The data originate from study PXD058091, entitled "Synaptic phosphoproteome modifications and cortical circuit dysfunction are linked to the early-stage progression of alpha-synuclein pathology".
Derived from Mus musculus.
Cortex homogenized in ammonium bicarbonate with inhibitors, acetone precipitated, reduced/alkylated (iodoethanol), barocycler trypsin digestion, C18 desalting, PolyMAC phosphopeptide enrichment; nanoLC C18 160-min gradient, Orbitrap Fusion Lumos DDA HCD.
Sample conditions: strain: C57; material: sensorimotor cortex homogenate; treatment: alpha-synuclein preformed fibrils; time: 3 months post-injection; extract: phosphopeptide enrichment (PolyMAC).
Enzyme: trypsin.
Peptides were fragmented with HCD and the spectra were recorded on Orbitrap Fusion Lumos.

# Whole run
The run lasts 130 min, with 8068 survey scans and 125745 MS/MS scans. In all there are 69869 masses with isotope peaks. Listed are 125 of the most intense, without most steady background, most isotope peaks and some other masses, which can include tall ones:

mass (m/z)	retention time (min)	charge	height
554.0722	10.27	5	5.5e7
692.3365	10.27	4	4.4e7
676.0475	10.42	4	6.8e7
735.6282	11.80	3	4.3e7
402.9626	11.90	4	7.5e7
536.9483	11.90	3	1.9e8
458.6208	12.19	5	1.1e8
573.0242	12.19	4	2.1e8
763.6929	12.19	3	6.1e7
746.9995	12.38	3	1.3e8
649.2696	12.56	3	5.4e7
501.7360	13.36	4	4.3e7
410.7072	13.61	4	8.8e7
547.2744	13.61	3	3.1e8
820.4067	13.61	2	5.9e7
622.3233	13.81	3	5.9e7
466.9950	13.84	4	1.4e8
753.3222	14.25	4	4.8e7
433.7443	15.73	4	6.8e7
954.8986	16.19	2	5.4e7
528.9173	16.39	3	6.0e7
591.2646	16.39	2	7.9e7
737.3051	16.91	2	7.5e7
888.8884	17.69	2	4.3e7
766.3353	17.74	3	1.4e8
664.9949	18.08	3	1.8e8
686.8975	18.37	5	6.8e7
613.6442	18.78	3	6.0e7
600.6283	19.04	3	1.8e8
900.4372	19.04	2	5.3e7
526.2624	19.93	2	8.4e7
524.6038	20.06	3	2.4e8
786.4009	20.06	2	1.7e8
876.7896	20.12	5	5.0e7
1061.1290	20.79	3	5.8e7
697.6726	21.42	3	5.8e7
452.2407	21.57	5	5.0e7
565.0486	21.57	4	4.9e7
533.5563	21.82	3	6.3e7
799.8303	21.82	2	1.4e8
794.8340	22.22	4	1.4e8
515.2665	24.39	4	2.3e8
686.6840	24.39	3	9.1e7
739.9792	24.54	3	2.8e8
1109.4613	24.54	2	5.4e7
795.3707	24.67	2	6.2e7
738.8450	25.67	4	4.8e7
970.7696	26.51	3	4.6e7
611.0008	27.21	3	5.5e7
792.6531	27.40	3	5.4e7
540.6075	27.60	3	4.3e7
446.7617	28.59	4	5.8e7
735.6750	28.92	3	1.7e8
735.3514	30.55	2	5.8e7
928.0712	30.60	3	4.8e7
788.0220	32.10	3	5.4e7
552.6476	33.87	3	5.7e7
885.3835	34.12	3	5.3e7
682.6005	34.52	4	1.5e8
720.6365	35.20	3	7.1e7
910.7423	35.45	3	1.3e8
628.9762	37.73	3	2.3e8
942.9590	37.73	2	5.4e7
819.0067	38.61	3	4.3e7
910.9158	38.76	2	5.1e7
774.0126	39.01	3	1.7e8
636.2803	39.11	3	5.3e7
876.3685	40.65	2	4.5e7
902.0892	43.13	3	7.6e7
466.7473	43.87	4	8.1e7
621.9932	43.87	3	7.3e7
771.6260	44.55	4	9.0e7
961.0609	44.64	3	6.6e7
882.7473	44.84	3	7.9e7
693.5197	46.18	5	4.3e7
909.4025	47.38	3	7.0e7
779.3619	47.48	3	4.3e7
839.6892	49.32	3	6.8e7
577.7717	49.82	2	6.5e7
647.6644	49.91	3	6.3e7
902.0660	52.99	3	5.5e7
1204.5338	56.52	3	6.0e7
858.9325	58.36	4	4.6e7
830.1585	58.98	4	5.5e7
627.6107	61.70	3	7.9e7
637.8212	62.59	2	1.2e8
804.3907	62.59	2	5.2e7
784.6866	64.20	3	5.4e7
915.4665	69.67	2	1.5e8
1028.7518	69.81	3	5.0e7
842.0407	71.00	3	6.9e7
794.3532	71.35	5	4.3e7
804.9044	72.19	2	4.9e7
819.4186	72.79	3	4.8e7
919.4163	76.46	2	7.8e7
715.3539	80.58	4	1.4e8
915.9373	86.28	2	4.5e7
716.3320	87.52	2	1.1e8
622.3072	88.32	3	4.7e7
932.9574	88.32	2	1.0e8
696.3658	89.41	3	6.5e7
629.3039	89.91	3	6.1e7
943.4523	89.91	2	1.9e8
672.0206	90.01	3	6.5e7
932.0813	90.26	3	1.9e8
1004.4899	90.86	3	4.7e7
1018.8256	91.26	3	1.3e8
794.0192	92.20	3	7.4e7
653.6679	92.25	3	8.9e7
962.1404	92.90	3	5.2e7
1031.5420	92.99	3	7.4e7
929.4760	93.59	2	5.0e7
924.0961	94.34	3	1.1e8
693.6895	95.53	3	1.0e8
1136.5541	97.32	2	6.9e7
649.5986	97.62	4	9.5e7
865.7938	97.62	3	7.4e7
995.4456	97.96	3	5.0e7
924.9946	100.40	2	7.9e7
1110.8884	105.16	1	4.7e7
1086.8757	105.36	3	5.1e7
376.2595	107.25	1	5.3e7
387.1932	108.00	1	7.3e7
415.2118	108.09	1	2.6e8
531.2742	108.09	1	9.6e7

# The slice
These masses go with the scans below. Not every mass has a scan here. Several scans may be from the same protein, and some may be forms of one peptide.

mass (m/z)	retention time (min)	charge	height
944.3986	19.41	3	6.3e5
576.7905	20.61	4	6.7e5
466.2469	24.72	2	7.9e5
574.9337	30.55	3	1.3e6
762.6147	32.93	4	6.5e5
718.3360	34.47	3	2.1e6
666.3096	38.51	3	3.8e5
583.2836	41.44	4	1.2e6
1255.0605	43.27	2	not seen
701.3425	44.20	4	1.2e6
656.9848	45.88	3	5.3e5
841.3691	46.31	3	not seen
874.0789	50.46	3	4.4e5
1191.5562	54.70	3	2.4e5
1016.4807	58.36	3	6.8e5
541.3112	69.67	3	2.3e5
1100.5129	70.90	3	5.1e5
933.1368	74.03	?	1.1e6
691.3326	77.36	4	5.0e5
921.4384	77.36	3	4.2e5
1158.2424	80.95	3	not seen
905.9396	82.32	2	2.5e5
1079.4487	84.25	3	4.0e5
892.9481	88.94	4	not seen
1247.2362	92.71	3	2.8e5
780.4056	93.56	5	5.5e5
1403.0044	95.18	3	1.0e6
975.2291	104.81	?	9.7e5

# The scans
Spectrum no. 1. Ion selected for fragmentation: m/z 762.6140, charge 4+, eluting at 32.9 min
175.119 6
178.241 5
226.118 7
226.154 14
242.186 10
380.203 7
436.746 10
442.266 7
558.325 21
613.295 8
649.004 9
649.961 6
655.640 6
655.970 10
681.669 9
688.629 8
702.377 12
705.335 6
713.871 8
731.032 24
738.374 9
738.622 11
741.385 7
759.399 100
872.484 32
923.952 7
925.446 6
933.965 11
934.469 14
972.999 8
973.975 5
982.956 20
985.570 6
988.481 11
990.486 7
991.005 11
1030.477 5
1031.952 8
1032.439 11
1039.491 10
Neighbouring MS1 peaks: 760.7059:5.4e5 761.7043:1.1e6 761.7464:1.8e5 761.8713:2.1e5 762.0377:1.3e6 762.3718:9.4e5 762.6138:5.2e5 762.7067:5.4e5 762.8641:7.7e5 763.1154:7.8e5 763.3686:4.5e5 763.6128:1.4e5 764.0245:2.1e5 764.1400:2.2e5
Fragment matches: y1 +R = 175.12, y5 = 759.40, y5++ = 380.20, y6 +L = 872.48, y6++ = 436.75, y7 +I = 985.57
Assignment: DVFLVGMMLTTS[Phospho]TY[Phospho]MVIILYRHQR 10%; else DVFLVGMMLT[Phospho]TS[Phospho]TYMVIILYRHQR 10%; else DVFLVGMMLTT[Phospho]S[Phospho]TYMVIILYRHQR 5%; else DVFLVGMMLT[Phospho]TSTY[Phospho]MVIILYRHQR 5%; else other 70%
Positional isomers that this scan does not fully resolve.
From: Vomeronasal type-1 receptor (Vmn1r27, K7N688), if the peptide is right

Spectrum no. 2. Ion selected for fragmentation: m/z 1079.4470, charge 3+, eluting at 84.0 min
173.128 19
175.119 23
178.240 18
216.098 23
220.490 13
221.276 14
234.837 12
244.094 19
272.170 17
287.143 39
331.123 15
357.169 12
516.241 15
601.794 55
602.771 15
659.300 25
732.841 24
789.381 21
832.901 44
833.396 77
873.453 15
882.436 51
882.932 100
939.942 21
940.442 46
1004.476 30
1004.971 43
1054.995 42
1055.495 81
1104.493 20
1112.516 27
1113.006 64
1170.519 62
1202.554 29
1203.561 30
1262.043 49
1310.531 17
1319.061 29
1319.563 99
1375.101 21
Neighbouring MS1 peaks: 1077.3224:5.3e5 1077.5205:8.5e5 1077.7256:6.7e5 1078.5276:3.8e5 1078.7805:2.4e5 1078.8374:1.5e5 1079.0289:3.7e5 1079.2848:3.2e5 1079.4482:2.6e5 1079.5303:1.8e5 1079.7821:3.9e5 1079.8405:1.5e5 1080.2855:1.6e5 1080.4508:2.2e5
Fragment matches: y1 +R = 175.12, y2 +P = 272.17, y7 = 873.45, y10++ +AEE = 601.79, y11++ +D = 659.30, y12++ +F = 732.84, y13++ +L = 789.38, y14++ +S = 832.90, y15++ +V = 882.44, y16++ +D = 939.94, y17++ +E = 1004.48, y18++ +T = 1055.00, y19++ +D = 1112.52, y22++ +S[Phospho]ND = 1310.53, b2 +[Acetyl]-ML = 287.14, y23-H3PO4++ = 1319.06, int. SQD = 331.12, y14++ iso1 = 833.40, y15++ iso1 = 882.93, y16++ iso1 = 940.44, y17++ iso1 = 1004.97, y18++ iso1 = 1055.50
Assignment: [Acetyl]-MLSQDS[Phospho]NDDTEDVSLFDAEEETTNRPR 95%
From: Golgi apparatus membrane protein TVP23 homolog B (Tvp23b, Q9D8T4)

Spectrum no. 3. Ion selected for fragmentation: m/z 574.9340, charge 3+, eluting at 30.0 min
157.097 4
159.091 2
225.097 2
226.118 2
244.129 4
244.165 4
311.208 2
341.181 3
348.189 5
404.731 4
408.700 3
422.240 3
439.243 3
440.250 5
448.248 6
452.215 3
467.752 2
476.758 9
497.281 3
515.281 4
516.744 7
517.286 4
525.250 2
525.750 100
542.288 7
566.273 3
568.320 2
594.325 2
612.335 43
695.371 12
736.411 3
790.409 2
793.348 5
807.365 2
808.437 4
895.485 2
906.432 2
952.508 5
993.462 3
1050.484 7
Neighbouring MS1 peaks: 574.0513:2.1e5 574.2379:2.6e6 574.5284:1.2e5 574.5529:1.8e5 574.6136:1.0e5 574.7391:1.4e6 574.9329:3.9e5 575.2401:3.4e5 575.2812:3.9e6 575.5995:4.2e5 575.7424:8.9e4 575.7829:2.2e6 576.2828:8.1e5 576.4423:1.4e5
Fragment matches: y4 = 497.28, y5 +A = 568.32, y7 +PA = 736.41, y8++ +S[Phospho] = 452.22
Assignment: ENPPSPPTS[Phospho]PAAPQPR 60%; else ENPPS[Phospho]PPTSPAAPQPR 25%; else other 15%
Positional isomers that this scan does not fully resolve.
From: Swi5-dependent recombination DNA repair protein 1 homolog (Sfr1, Q8BP27)

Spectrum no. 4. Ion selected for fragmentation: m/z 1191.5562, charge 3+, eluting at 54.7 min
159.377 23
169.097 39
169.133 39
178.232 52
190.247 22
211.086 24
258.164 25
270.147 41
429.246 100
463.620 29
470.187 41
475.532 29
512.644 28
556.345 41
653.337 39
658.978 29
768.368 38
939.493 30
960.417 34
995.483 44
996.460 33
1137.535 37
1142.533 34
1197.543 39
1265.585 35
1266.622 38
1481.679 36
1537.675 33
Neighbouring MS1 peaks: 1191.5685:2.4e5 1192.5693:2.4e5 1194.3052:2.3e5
Fragment matches: y4 = 429.25, y6 +SH = 653.34, y7 +D = 768.37, y9 +QV = 995.48, y12 +TAV = 1266.62, int. PAT = 270.15
Assignment: IMPATLGATQAQPESSVGSS[Phospho]PSQTAVQVDSHPGQK as its M+1 isotope 20%; else IMPATLGATQAQPESSVGSSPS[Phospho]QTAVQVDSHPGQK as its M+1 isotope 5%; else IMPATLGATQAQPESSVGSSPSQT[Phospho]AVQVDSHPGQK as its M+1 isotope 5%; else IMPATLGATQAQPESSVGS[Phospho]SPSQTAVQVDSHPGQK as its M+1 isotope 5%; else other 65%
Positional isomers that this scan does not fully resolve.
From: BRD4-interacting chromatin-remodeling complex-associated protein-like (Bicral, Q8CHH5), if the peptide is right

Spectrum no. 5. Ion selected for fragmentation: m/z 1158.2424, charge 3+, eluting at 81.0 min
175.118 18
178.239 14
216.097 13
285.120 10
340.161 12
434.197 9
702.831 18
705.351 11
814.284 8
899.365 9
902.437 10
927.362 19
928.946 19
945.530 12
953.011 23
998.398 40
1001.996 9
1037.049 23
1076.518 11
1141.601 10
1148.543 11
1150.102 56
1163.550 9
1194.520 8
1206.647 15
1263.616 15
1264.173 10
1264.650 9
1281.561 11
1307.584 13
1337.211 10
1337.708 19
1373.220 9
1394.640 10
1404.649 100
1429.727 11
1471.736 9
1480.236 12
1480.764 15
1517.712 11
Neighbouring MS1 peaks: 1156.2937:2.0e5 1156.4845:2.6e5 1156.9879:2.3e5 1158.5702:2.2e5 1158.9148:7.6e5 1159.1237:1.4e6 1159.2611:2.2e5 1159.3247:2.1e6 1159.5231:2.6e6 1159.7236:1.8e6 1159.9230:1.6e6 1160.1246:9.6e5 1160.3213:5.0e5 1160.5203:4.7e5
Fragment matches: y1 +R = 175.12, y8 = 945.53, y17++ = 1002.00, b2 +SQ = 216.10, y17-H3PO4++ = 953.01, y19-H3PO4++ = 1037.05, y21-H3PO4++ = 1150.10, y22-H3PO4++ = 1206.65, y26-H3PO4++ = 1429.73, b3-H2O = 285.12
Assignment: SQSLTNAFNLPEPAPPRPSLS[Phospho]QDEVKAETIR 45%; else SQSLTNAFNLPEPAPPRPS[Phospho]LSQDEVKAETIR 40%; else other 15%
Positional isomers that this scan does not fully resolve.
From: Synapsin-1 (Syn1, O88935)

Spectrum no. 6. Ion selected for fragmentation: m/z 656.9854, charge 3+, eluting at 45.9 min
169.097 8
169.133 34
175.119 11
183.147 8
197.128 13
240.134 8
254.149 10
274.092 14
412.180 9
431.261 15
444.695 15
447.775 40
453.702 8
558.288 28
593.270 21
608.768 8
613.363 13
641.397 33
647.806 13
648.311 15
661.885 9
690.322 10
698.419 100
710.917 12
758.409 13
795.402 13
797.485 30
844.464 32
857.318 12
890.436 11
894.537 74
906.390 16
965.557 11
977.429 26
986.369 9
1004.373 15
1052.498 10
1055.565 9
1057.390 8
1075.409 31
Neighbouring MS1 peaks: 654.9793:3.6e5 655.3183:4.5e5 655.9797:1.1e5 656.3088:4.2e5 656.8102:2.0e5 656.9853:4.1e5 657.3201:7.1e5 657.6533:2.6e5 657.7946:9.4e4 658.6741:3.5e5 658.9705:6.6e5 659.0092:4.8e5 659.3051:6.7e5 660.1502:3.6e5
Fragment matches: y4 = 431.26, y6 +PL = 641.40, y7 +G = 698.42, y8 +V = 797.49, y9 +P = 894.54, y9++ = 447.78, b9 = 1004.37, b10 +A = 1075.41, b2-H2O = 197.13, b6-H3PO4 = 593.27, b7-H3PO4 = 690.32, b8-H2O = 857.32, b9-H3PO4 = 906.39, b9-H2O = 986.37, b9-H3PO4++ = 453.70, b10-H3PO4 = 977.43, b10-H2O = 1057.39, int. AP = 169.10, int. PVG = 254.15
Assignment: LTHGDS[Phospho]PSEAPVGPLGQVK 80%; else LT[Phospho]HGDSPSEAPVGPLGQVK 5%
Positional isomers that this scan does not fully resolve.
From: Extended synaptotagmin-1 (Esyt1, Q3U7R1)

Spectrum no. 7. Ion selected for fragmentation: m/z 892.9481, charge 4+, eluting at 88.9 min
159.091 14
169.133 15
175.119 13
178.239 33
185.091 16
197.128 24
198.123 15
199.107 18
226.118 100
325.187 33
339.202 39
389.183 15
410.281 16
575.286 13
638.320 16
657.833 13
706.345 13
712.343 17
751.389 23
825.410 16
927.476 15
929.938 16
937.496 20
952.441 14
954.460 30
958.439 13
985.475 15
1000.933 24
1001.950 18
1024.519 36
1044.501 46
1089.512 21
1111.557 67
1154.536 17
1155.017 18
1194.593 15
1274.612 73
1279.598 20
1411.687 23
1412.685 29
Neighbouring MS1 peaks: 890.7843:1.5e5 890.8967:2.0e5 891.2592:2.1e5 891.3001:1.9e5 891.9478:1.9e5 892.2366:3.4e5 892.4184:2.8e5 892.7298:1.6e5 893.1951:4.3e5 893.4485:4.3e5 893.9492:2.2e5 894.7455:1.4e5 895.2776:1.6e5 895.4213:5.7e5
Fragment matches: y1 +R = 175.12, y6 = 638.32, y7 +I = 751.39, y9 +SV = 937.50, y10 +S = 1024.52, y11 +S = 1111.56, y12 +Y = 1274.61, y13 +H = 1411.69, y13++ = 706.35, y19++ = 1089.51, y28+++ = 1044.50, b2 +VP = 197.13, b3 +Q = 325.19, a2 = 169.13, int. PQ-CO = 198.12, int. PQ = 226.12, int. PQI = 339.20, int. PYGA = 389.18, y13 iso1 = 1412.69
Assignment: VPQIPYGASVHIEPYTELYHYSSSVITSSSTR 90%
From: Nidogen-1 (Nid1, P10493)

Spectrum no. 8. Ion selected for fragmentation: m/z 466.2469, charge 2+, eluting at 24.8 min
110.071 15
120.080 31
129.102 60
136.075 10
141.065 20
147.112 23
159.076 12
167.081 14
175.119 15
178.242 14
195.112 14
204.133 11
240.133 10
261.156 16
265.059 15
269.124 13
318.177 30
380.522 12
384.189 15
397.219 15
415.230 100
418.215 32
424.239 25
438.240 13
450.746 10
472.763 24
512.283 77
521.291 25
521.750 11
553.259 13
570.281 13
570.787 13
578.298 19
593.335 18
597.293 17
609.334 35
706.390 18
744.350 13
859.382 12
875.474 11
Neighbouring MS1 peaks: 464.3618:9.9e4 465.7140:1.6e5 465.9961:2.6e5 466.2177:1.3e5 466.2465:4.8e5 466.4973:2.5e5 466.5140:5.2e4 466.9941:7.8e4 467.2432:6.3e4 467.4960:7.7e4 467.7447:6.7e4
Fragment matches: y1 +K = 147.11, b2 +TG = 159.08, b4 +QK = 415.23, b5 +P = 512.28, y1-H2O = 129.10, b2-H2O = 141.07, b3-H2O = 269.12, b4-H2O = 397.22, b8-H2O++ = 384.19
Assignment: TGQKPSDAK 25%; else other 75%
From: Dynein axonemal light chain 1 (Dnal1, Q05A62), if the peptide is right

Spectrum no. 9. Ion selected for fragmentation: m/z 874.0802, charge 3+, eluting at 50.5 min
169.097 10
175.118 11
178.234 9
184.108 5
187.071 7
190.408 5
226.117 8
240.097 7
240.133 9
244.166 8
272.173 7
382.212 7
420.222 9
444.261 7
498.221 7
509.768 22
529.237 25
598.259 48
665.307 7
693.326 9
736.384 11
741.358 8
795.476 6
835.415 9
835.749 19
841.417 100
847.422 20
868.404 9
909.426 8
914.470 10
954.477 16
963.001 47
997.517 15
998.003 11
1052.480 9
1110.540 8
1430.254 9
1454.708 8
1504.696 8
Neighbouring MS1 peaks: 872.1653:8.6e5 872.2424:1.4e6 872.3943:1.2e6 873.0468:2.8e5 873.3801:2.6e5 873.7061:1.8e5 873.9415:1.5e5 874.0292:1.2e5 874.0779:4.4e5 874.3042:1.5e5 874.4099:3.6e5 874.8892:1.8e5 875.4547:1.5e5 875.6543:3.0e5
Fragment matches: y1 +R = 175.12, y4 +TGS = 420.22, y9++ = 509.77, y14++ = 736.38, y17++ +PMK = 914.47, y18++ +P = 963.00, b4 = 529.24, y14-NH3 = 1454.71, y18-NH3++ = 954.48, y19-H3PO4++ = 997.52, b5-H3PO4 = 598.26, p-H3PO4+++ = 841.42, p-NH3+++ = 868.40, int. DA = 187.07, int. PGA = 226.12
Assignment: REQDS[Phospho]PPMKPGALDAIREETGSR 90%
From: Reticulon-1 (Rtn1, Q8K0T0)

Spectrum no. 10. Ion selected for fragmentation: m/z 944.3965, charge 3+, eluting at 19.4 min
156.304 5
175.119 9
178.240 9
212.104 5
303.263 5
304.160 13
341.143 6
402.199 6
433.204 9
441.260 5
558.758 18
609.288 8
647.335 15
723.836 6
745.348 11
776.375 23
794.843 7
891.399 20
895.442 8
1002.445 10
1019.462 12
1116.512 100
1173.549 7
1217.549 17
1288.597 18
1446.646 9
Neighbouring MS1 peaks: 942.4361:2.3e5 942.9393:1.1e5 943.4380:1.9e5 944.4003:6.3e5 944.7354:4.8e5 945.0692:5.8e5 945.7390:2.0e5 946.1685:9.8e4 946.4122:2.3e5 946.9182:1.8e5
Fragment matches: y1 +R = 175.12, y2 +E = 304.16, y3 +E = 433.20, y5 +TI = 647.34, y6 +E = 776.38, y7 +D = 891.40, y8 +Q = 1019.46, y9 +P = 1116.51, y9++ = 558.76, y10 +T = 1217.55, y10++ = 609.29, y11 +A = 1288.60, y13 +SA = 1446.65, y13++ = 723.84, b4 = 402.20, b8 = 745.35, y8-NH3 = 1002.45, int. PQD = 341.14
Assignment: KSADAGSQKDS[Phospho]DDSAATPQDETIEER 60%; else KSADAGSQKDSDDS[Phospho]AATPQDETIEER 20%; else KSADAGS[Phospho]QKDSDDSAATPQDETIEER 15%
Positional isomers that this scan does not fully resolve.
From: Triple functional domain protein (Trio, Q0KL02)

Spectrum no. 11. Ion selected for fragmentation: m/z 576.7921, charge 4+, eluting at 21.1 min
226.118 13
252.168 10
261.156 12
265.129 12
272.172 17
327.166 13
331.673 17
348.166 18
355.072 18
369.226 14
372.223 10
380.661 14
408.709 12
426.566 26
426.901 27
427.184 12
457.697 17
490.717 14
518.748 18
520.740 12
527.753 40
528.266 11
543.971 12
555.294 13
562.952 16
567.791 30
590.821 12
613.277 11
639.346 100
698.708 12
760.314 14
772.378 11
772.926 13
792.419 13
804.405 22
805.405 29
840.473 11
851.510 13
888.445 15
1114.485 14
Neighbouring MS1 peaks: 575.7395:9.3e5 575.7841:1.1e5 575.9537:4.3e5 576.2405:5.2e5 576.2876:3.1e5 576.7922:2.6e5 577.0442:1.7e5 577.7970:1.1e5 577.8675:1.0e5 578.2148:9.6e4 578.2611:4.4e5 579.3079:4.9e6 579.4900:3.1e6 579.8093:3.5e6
Fragment matches: y2 +PR = 272.17, y3 +P = 369.23, y7 = 851.51, y10++ +AEE = 590.82, y11++ +P = 639.35, y11+++ = 426.57, y14++ +PGL = 772.93, b6 = 760.31, b6++ = 380.66, b8++ +PG = 457.70, b6-H3PO4++ = 331.67, b8-H3PO4++ = 408.71, int. PAEE = 427.18, y11+++ iso1 = 426.90
Assignment: IHRAS[Phospho]DPGLPAEEPKEKPPR 90%
From: Multifunctional protein CAD (Cad, B2RQC6)

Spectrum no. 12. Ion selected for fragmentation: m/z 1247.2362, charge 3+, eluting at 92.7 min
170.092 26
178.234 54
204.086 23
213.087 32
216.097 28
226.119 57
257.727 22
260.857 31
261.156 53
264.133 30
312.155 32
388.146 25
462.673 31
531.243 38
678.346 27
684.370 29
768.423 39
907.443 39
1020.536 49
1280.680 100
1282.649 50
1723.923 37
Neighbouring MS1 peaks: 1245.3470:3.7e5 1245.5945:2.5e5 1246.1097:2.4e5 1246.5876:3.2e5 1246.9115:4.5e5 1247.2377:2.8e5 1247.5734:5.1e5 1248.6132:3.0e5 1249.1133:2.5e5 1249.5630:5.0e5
Fragment matches: y2 +NK = 261.16, y5 +YFI = 684.37, y10 = 1280.68, b2 +QS = 216.10, int. PVD = 312.16, int. SEGN = 388.15
Assignment: QSSM[Oxidation]DSEGNFNPQPVDTSNIT[Phospho]IPEKLEYFINK as its M+1 isotope 15%; else QSSM[Oxidation]DSEGNFNPQPVDTS[Phospho]NITIPEKLEYFINK as its M+1 isotope 15%; else QSSM[Oxidation]DSEGNFNPQPVDT[Phospho]SNITIPEKLEYFINK as its M+1 isotope 10%; else QSSM[Oxidation]DS[Phospho]EGNFNPQPVDTSNITIPEKLEYFINK as its M+1 isotope 10%; else other 50%
Positional isomers that this scan does not fully resolve.
From: Ryanodine receptor 2 (Ryr2, E9Q401), if the peptide is right

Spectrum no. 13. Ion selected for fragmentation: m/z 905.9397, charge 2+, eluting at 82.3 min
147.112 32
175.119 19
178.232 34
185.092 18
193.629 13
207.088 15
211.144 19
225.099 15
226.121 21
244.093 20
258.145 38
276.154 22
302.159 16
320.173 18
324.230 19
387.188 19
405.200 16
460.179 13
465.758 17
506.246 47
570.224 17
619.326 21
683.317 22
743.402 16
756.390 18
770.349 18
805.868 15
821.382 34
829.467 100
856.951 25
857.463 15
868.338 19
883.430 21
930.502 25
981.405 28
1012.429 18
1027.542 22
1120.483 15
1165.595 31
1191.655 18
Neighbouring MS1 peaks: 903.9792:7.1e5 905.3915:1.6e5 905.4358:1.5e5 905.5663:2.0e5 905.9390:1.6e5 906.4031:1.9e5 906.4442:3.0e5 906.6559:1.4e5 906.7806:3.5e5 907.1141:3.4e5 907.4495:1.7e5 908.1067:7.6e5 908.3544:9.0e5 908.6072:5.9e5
Fragment matches: y1 +K = 147.11, y2 +E = 276.15, y3 +E = 405.20, y4 +T = 506.25, y5 +L = 619.33, y7 +PL = 829.47, b8 = 981.41, y2-H2O = 258.15, y3-H2O = 387.19, y13-H3PO4++ = 756.39, b3-H2O = 320.17, b7-H3PO4 = 770.35, b8-H3PO4 = 883.43, int. SH-H2O = 207.09, int. IP = 211.14, int. SH = 225.10, int. IPL = 324.23
Assignment: LSHS[Phospho]DTFIPLLTEEK as its M+1 isotope 65%; else LSHSDT[Phospho]FIPLLTEEK as its M+1 isotope 25%; else LS[Phospho]HSDTFIPLLTEEK as its M+1 isotope 10%
Positional isomers that this scan does not fully resolve.
From: Voltage-gated potassium channel regulatory subunit KCNF1 (Kcnf1, Q7TSH7)

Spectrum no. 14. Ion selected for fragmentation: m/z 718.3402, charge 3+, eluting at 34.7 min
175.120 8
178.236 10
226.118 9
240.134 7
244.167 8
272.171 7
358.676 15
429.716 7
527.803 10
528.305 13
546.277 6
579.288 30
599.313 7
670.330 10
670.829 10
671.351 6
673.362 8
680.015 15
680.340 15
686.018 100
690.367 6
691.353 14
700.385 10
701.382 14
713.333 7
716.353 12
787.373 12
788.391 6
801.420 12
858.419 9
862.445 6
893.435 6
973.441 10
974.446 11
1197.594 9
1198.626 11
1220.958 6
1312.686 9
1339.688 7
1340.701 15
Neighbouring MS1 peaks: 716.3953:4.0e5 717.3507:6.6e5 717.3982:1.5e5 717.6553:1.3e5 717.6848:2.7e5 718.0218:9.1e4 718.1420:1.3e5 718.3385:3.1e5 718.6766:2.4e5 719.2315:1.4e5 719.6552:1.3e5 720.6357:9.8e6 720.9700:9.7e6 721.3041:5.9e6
Fragment matches: y1 +R = 175.12, y2 +P = 272.17, y5 +GYS = 579.29, y6 +H = 716.35, y6++ = 358.68, y7 +A = 787.37, y8 +A = 858.42, y8++ = 429.72, y9 +D = 973.44, b6 = 673.36, b7 +Q = 801.42, y17-H3PO4++ = 893.44, b11-H3PO4++ = 599.31, b13-H3PO4 = 1339.69, y9 iso1 = 974.45
Assignment: RISQTSQVS[Phospho]IDAAHGYSPR 98%
From: Ryanodine receptor 2 (Ryr2, E9Q401)

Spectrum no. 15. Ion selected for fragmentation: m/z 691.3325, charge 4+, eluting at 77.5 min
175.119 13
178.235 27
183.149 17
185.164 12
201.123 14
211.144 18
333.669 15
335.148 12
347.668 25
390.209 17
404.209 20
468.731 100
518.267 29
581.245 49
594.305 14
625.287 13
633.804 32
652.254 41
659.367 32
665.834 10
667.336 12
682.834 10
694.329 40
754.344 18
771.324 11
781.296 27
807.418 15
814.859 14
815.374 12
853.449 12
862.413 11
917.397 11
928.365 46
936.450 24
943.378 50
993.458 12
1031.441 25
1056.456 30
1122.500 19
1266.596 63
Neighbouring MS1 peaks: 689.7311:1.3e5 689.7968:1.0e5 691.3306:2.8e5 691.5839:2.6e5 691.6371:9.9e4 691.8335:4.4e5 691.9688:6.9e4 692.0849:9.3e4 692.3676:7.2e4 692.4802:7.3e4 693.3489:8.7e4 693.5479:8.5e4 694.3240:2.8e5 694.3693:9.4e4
Fragment matches: y6 = 771.32, y8 +GD = 943.38, y9 +I = 1056.46, y11 +PL = 1266.60, y11++ = 633.80, y15++ = 814.86, b5 = 581.25, b6 +I = 694.33, b6++ = 347.67, b7 +I = 807.42, b7++ = 404.21, b8 +E = 936.45, b8++ = 468.73, b9++ +V = 518.27, y11-NH3++ = 625.29, int. PL-CO = 183.15, int. PL = 211.14
Assignment: DGRDHIIEVVGSSMPLIGDHQDEDK 90%
From: Synapsin-1 (Syn1, O88935)

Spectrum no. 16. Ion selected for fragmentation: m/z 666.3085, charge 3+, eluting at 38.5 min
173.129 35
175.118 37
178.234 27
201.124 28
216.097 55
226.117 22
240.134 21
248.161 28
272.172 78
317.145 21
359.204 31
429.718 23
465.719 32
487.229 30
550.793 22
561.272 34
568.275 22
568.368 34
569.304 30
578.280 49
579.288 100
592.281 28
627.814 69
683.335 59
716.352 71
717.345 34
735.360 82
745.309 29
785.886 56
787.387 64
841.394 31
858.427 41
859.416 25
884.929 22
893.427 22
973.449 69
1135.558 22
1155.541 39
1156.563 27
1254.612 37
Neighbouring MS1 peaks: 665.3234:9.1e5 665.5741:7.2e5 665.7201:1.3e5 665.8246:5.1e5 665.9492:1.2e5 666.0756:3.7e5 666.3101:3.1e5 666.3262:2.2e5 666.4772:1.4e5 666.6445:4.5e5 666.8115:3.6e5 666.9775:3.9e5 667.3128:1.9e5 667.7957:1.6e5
Compared with scan 14, this peptide measures about 156.10 Da lighter. Shared peaks include scan 14's y1, y2, y5, y6, y7, y8, y8++ and y9.
Fragment matches: y1 +R = 175.12, y2 +P = 272.17, y3 +S = 359.20, y5 +GY = 579.29, y6 +H = 716.35, y7 +A = 787.39, y8 +A = 858.43, y8++ = 429.72, y9 +D = 973.45, y9++ = 487.23, b2 +IS = 201.12, y5-H2O = 561.27, y8-NH3 = 841.39, y11-H3PO4 = 1155.54, y11-H3PO4++ = 578.28, y12-H3PO4 = 1254.61, y12-H3PO4++ = 627.81, y14-H3PO4++ = 735.36, y15-H3PO4++ = 785.89, y17-H3PO4++ = 893.43, a2 = 173.13, int. SQ = 216.10, int. SQT = 317.15
Assignment: ISQTSQVS[Phospho]IDAAHGYSPR 99%
From: Ryanodine receptor 2 (Ryr2, E9Q401)

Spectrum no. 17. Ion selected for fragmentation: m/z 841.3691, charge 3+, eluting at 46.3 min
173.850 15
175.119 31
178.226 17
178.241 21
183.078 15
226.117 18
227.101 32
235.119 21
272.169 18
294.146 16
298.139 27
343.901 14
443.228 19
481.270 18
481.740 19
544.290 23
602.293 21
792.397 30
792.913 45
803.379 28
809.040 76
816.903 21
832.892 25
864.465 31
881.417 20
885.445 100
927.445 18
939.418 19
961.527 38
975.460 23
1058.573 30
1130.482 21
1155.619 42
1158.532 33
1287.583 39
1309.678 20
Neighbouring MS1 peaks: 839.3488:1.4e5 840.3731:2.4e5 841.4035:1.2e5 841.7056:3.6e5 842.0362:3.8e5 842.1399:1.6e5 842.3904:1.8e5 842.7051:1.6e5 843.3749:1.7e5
Fragment matches: y1 +R = 175.12, y8 = 864.47, y9 +P = 961.53, y9++ = 481.27, y10 +P = 1058.57, y11 +P = 1155.62, y13 +GP = 1309.68, y22-NH3++ = 1130.48
Assignment: MNSGT[Phospho]PPPS[Phospho]PSGPPPPPAPQPQAR 40%; else MNS[Phospho]GTPPPS[Phospho]PSGPPPPPAPQPQAR 15%; else MNSGTPPPS[Phospho]PS[Phospho]GPPPPPAPQPQAR 15%; else MNSGT[Phospho]PPPSPS[Phospho]GPPPPPAPQPQAR 10%; else other 20%
Positional isomers that this scan does not fully resolve.
From: Wolframin (Wfs1, P56695), if the peptide is right

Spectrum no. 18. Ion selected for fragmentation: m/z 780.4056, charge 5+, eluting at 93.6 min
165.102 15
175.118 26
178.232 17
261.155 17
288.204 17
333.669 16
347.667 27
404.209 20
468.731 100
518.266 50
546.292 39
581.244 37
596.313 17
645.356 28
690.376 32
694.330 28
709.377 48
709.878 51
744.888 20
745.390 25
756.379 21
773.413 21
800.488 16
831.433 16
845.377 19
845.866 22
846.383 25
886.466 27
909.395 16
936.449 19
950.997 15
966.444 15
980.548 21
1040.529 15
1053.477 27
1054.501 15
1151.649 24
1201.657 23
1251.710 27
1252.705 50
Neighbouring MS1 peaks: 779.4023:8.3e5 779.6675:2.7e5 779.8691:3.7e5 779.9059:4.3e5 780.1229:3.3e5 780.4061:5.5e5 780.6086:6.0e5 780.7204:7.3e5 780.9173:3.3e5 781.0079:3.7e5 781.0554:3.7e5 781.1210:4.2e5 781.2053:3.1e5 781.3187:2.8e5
Against scan 15, this peptide measures about 1135.69 Da heavier. Shared peaks include scan 15's b5, b6, b6++, b7++, b8, b8++ and b9++. Shifted by that mass, divided by the ion's charge: that scan's y11++ to 1201.66 (y21++ here).
Fragment matches: y2 +NK = 261.16, y7 = 800.49, y21++ = 1201.66, b5 = 581.24, b6 +I = 694.33, b6++ = 347.67, b7++ +I = 404.21, b8 +E = 936.45, b8++ = 468.73, b9++ +V = 518.27, b11++ +VG = 596.31
Assignment: DGRDHIIEVVGSSMPLIGDHQDEDKQLIVELVVNK 90%
From: Synapsin-1 (Syn1, O88935)

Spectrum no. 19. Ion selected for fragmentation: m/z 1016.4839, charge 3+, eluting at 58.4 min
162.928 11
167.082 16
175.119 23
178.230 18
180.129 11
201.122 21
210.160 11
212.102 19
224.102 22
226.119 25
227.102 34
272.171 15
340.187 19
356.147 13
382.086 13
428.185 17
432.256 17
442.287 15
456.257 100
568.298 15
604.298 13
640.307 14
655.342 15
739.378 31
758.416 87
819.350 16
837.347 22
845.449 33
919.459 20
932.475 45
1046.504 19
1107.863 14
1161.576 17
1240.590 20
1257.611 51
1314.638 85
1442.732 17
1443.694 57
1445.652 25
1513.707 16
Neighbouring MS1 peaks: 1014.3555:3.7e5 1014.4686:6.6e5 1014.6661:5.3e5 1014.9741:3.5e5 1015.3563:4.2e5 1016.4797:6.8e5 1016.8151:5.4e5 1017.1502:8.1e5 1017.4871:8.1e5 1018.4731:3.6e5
Fragment matches: y1 +R = 175.12, y4 +SAV = 432.26, y7 +PQT = 758.42, y8 +S = 845.45, y9 +S = 932.48, y10 +N = 1046.50, y12 +PN = 1257.61, y13 +G = 1314.64, y14 +E = 1443.69, b8 = 837.35, y12-NH3 = 1240.59, b2-H3PO4 = 167.08, b3-H3PO4 = 224.10, b7-H3PO4 = 640.31, b8-H3PO4 = 739.38, b8-H2O = 819.35, b12-H3PO4++ = 604.30, int. VT = 201.12, int. PN = 212.10, int. PQ = 226.12, int. PE = 227.10, int. PEI = 340.19, int. PEIEV = 568.30
Assignment: S[Phospho]PGSNSKVPEIEVTVEGPNNSSPQTSAVR 85%; else SPGSNS[Phospho]KVPEIEVTVEGPNNSSPQTSAVR 10%; else SPGS[Phospho]NSKVPEIEVTVEGPNNSSPQTSAVR 5%
Positional isomers that this scan does not fully resolve.
From: General transcription factor II-I (Gtf2i, Q9ESZ8)

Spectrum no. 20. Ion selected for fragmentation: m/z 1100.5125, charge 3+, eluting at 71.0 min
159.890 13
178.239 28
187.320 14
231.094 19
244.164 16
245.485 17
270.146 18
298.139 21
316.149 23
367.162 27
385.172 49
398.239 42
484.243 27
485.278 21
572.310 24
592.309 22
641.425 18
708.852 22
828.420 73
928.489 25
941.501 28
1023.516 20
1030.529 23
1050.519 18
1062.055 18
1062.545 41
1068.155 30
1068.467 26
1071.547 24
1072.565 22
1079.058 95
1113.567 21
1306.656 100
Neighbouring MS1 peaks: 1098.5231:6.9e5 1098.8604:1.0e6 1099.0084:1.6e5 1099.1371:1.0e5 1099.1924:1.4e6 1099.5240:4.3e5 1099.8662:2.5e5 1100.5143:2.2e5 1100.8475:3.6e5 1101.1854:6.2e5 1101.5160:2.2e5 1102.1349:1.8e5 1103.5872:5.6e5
Fragment matches: y2 +PK = 244.16, y4 +PG = 398.24, y5 +S = 485.28, y6 +S = 572.31, y9 +GAQ = 828.42, y10 +I = 941.50, y11 +M = 1072.57, y13 +PH = 1306.66, y21++ = 1030.53, y22++ +P = 1079.06, b3 +DSL = 316.15, y14-H2O++ = 708.85, y23-H3PO4++ = 1113.57, b3-H2O = 298.14, b4-H2O = 385.17, b5-H2O = 484.24
Assignment: DSLSVSSNDAS[Phospho]PPASVASLQPHMIGAQSSPGPK 85%; else other 15%
From: Triple functional domain protein (Trio, Q0KL02)

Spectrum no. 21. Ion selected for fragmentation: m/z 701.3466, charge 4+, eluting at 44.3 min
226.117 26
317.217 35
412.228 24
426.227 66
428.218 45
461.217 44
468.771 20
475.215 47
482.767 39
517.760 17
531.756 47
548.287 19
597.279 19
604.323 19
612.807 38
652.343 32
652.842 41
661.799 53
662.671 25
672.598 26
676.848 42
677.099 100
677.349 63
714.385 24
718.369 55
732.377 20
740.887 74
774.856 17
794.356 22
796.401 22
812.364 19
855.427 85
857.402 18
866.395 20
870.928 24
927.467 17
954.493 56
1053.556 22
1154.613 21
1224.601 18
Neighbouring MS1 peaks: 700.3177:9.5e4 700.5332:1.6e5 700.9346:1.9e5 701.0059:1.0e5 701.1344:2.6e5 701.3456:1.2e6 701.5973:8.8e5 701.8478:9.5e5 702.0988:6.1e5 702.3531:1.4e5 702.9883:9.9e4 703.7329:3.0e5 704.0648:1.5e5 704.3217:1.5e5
Fragment matches: y3 +GIK = 317.22, y6 +ATD = 604.32, y7 +N = 718.37, y8 +H = 855.43, y8++ = 428.22, y9 +V = 954.49, y10 +V = 1053.56, y11 +T = 1154.61, y14++ +PQT = 740.89, y16++ +ME = 870.93, y17++ +L = 927.47, b7 = 812.36, b8++ +H = 475.22, b9++ +L = 531.76, b10++ +M = 597.28, b11++ +E = 661.80, y14-NH3++ = 732.38, y15-H2O++ = 796.40, b7-H3PO4 = 714.39, b7-H2O = 794.36, b8-H3PO4++ = 426.23, b9-H3PO4++ = 482.77, b10-H3PO4++ = 548.29, b11-H3PO4 = 1224.60, b11-H3PO4++ = 612.81, b15-H2O++ = 866.40, p-H3PO4++++ = 676.85, int. PQ = 226.12, p-H3PO4++++ iso1 = 677.10, p-H3PO4++++ iso2 = 677.35
Assignment: RKSSS[Phospho]SVHLMEPQTTVVHNATDGIK 30%; else RKSS[Phospho]SSVHLMEPQTTVVHNATDGIK 30%; else RKS[Phospho]SSSVHLMEPQTTVVHNATDGIK 25%; else RKSSSS[Phospho]VHLMEPQTTVVHNATDGIK 10%
Positional isomers that this scan does not fully resolve.
From: Calcium/calmodulin-dependent protein kinase II gamma (Camk2g, A0A286YCB8)

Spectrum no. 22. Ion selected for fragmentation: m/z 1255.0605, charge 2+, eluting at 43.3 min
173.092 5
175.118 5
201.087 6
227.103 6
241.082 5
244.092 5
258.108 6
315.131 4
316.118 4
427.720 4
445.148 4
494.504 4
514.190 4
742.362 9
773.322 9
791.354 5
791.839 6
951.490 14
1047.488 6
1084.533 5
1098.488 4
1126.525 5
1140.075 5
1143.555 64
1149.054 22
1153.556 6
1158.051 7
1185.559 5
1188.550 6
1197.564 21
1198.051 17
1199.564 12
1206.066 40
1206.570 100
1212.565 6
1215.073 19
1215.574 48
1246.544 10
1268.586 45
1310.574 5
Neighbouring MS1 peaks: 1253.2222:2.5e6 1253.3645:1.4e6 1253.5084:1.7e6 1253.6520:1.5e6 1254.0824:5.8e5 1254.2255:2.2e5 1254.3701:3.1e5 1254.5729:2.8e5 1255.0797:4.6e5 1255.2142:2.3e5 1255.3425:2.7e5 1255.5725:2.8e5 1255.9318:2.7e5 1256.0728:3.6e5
Fragment matches: y1 +R = 175.12, y11 = 1143.56, y12 +S[Phospho] = 1310.57, y14++ +RD = 791.35, y24++ = 1197.56, b3 +DGA = 244.09, b4 +A = 315.13, b9 = 742.36, b12 +ADR = 1084.53, b13 +D = 1199.56, y11-NH3 = 1126.53, y12-H3PO4 = 1212.57, y24-H2O++ = 1188.55, b14-H3PO4 = 1268.59, p-H3PO4++ = 1206.07, p-NH3++ = 1246.54, int. AT = 173.09, p-H3PO4++ iso1 = 1206.57
Assignment: DGAAVAAVSADRDS[Phospho]PPC[Carbamidomethyl]AGLNATSR 90%
From: Gap junction gamma-2 protein (Gjc2, Q8BQU6)

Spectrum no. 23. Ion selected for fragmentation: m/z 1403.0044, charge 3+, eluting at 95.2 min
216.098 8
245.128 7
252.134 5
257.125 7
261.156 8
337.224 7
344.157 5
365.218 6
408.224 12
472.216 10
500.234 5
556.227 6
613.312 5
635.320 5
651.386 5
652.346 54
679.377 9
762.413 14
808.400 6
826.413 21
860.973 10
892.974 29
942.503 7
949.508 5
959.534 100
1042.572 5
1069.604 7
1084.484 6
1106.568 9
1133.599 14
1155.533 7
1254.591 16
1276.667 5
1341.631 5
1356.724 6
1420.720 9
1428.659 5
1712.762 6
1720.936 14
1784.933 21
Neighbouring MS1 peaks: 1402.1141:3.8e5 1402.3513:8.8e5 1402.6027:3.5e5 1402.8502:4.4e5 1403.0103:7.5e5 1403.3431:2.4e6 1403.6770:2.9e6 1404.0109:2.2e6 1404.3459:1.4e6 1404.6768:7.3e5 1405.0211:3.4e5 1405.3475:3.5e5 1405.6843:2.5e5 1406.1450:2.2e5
Fragment matches: y2 +NK = 261.16, y3 +F = 408.22, y5 +PF = 652.35, y8 +PPL = 959.53, y9 +M[Oxidation] = 1106.57, y11 +GL = 1276.67, y13 +GS = 1420.72, y17 = 1784.93, y17++ = 892.97, y18++ +I = 949.51, b2 +SQ = 216.10, b3 +Q = 344.16, b4 +Q = 472.22, b7 +KPE = 826.41, b9 +EE = 1084.48, b10 +A = 1155.53, b11 +V = 1254.59, b12 +S = 1341.63, b13 +S = 1428.66, y5-NH3 = 635.32, y8-NH3 = 942.50, y9-CH4SO = 1042.57, y13-CH4SO = 1356.72, y17-CH4SO = 1720.94, y17-CH4SO++ = 860.97, b7-H2O = 808.40, b16-H3PO4 = 1712.76, int. PF = 245.13, int. PGP = 252.13, int. QQ = 257.13, int. IPGP = 365.22, int. PTATE = 500.23, int. PEEEA = 556.23
Assignment: SQQQKPEEEAVSSSQS[Phospho]PTATEIPGPLGSGLM[Oxidation]PPLPFFNK 75%; else SQQQKPEEEAVSSS[Phospho]QSPTATEIPGPLGSGLM[Oxidation]PPLPFFNK 10%; else other 15%
Positional isomers that this scan does not fully resolve.
From: Reticulon-1 (Rtn1, Q8K0T0)

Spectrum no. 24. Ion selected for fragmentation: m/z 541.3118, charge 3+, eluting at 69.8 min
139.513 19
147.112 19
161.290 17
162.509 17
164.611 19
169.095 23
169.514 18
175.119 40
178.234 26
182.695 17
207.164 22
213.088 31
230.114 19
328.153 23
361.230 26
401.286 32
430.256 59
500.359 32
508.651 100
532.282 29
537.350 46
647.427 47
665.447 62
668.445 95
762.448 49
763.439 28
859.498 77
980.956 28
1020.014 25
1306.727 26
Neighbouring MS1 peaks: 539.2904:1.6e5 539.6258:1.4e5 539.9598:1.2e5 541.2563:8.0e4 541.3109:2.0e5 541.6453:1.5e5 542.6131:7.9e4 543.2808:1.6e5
Fragment matches: y1 +R = 175.12, y3 +LI = 401.29, y4 +V = 500.36, y5 +F = 647.43, y6 +D = 762.45, y7 +P = 859.50, y7++ = 430.26, b5-H3PO4 = 537.35, b6-H3PO4 = 665.45, p-H3PO4+++ = 508.65, int. PD = 213.09
Assignment: VVRS[Phospho]LKPDFVLIR 99%
From: Synapsin-1 (Syn1, O88935)

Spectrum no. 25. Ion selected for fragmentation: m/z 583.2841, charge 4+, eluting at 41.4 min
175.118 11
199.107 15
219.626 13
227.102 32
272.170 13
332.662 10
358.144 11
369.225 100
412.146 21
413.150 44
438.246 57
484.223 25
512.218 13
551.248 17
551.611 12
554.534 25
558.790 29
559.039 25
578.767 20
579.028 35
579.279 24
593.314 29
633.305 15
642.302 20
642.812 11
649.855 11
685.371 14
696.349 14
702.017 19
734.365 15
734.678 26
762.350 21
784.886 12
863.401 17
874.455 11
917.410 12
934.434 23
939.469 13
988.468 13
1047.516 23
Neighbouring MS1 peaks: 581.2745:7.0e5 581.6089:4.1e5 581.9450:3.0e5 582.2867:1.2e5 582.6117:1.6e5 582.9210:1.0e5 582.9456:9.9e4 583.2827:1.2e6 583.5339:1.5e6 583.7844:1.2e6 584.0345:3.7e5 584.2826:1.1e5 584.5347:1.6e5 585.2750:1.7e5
Fragment matches: y1 +R = 175.12, y2 +P = 272.17, y3 +P = 369.23, y5++ +KS[Phospho] = 332.66, y11++ = 642.30, y13++ +AI = 734.37, y14++ +T = 784.89, y17++ +MFE = 988.47, y19+++ +PE = 734.68, b5 = 633.31, b6 +E = 762.35, b7 +T = 863.40, b8 +A = 934.43, b9 +I = 1047.52, b12++ +KES = 696.35, y4-H3PO4 = 438.25, y4-H3PO4++ = 219.63, y11-H3PO4++ = 593.31, y12-H3PO4++ = 649.86, y13-H3PO4++ = 685.37, y17-H3PO4++ = 939.47, b8-NH3 = 917.41, p-H3PO4++++ = 558.79, p-NH3++++ = 579.03, int. PE-CO = 199.11, int. PE = 227.10, int. PEM = 358.14, p-H3PO4++++ iso1 = 559.04, p-NH3++++ iso1 = 579.28
Assignment: KPEMFETAIKESTSSKS[Phospho]PPR 99%
From: General transcription factor II-I (Gtf2i, Q9ESZ8)

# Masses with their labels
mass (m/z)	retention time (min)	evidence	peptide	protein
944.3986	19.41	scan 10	KSADAGSQKDS[Phospho]DDSAATPQDETIEER (site uncertain)	Trio
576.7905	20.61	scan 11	IHRAS[Phospho]DPGLPAEEPKEKPPR	Cad
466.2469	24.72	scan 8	TGQKPSDAK (only a guess)	Dnal1, if the peptide is right
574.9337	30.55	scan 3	ENPPSPPTS[Phospho]PAAPQPR (site uncertain)	Sfr1
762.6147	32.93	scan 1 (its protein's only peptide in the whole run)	DVFLVGMMLTTS[Phospho]TY[Phospho]MVIILYRHQR (only a guess)	Vmn1r27, if the peptide is right (rests on one peptide)
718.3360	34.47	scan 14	RISQTSQVS[Phospho]IDAAHGYSPR	Ryr2
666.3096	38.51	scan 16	ISQTSQVS[Phospho]IDAAHGYSPR	Ryr2
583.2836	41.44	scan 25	KPEMFETAIKESTSSKS[Phospho]PPR	Gtf2i
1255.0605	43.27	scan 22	DGAAVAAVSADRDS[Phospho]PPC[Carbamidomethyl]AGLNATSR	Gjc2
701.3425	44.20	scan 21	RKSSS[Phospho]SVHLMEPQTTVVHNATDGIK (site uncertain)	Camk2g
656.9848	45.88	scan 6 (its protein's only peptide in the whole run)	LTHGDS[Phospho]PSEAPVGPLGQVK (site uncertain)	Esyt1 (rests on one peptide)
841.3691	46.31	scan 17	MNSGT[Phospho]PPPS[Phospho]PSGPPPPPAPQPQAR (only a guess)	Wfs1, if the peptide is right
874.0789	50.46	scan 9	REQDS[Phospho]PPMKPGALDAIREETGSR	Rtn1
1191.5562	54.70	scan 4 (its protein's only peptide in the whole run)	IMPATLGATQAQPESSVGSS[Phospho]PSQTAVQVDSHPGQK as its M+1 isotope (only a guess)	Bicral, if the peptide is right (rests on one peptide)
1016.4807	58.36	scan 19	S[Phospho]PGSNSKVPEIEVTVEGPNNSSPQTSAVR (site uncertain)	Gtf2i
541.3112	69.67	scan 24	VVRS[Phospho]LKPDFVLIR	Syn1
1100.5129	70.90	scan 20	DSLSVSSNDAS[Phospho]PPASVASLQPHMIGAQSSPGPK	Trio
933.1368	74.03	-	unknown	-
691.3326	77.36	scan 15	DGRDHIIEVVGSSMPLIGDHQDEDK	Syn1
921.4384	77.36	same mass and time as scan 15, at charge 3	DGRDHIIEVVGSSMPLIGDHQDEDK	Syn1
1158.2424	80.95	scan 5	SQSLTNAFNLPEPAPPRPSLS[Phospho]QDEVKAETIR (site uncertain)	Syn1
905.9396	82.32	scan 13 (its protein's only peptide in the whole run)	LSHS[Phospho]DTFIPLLTEEK as its M+1 isotope (site uncertain)	Kcnf1 (rests on one peptide)
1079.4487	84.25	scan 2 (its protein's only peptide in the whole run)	[Acetyl]-MLSQDS[Phospho]NDDTEDVSLFDAEEETTNRPR	Tvp23b (rests on one peptide)
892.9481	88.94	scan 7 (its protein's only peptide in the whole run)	VPQIPYGASVHIEPYTELYHYSSSVITSSSTR	Nid1 (rests on one peptide)
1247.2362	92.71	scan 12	QSSM[Oxidation]DSEGNFNPQPVDTSNIT[Phospho]IPEKLEYFINK as its M+1 isotope (only a guess)	Ryr2, if the peptide is right
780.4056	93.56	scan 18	DGRDHIIEVVGSSMPLIGDHQDEDKQLIVELVVNK	Syn1
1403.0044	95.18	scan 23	SQQQKPEEEAVSSSQS[Phospho]PTATEIPGPLGSGLM[Oxidation]PPLPFFNK (site uncertain)	Rtn1
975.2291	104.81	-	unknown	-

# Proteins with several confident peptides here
- Scans 5, 15, 18 and 24: 4 peptides of Synapsin-1 (Syn1, O88935). These scans cover residues 174-186, 379-413 and 664-694 of its 706 residues.
- Scans 9 and 23: 2 peptides of Reticulon-1 (Rtn1, Q8K0T0). These scans cover residues 483-505 and 552-590 of its 780 residues.
- Scans 10 and 20: 2 peptides of Triple functional domain protein (Trio, Q0KL02). These scans cover residues 1735-1767 and 1808-1833 of its 3102 residues.
- Scans 14 and 16: 2 peptides of Ryanodine receptor 2 (Ryr2, E9Q401). These scans cover residues 2805-2823 of its 4966 residues. Scan 12 may belong here too.
- Scans 19 and 25: 2 peptides of General transcription factor II-I (Gtf2i, Q9ESZ8). These scans cover residues 674-702 and 807-826 of its 998 residues.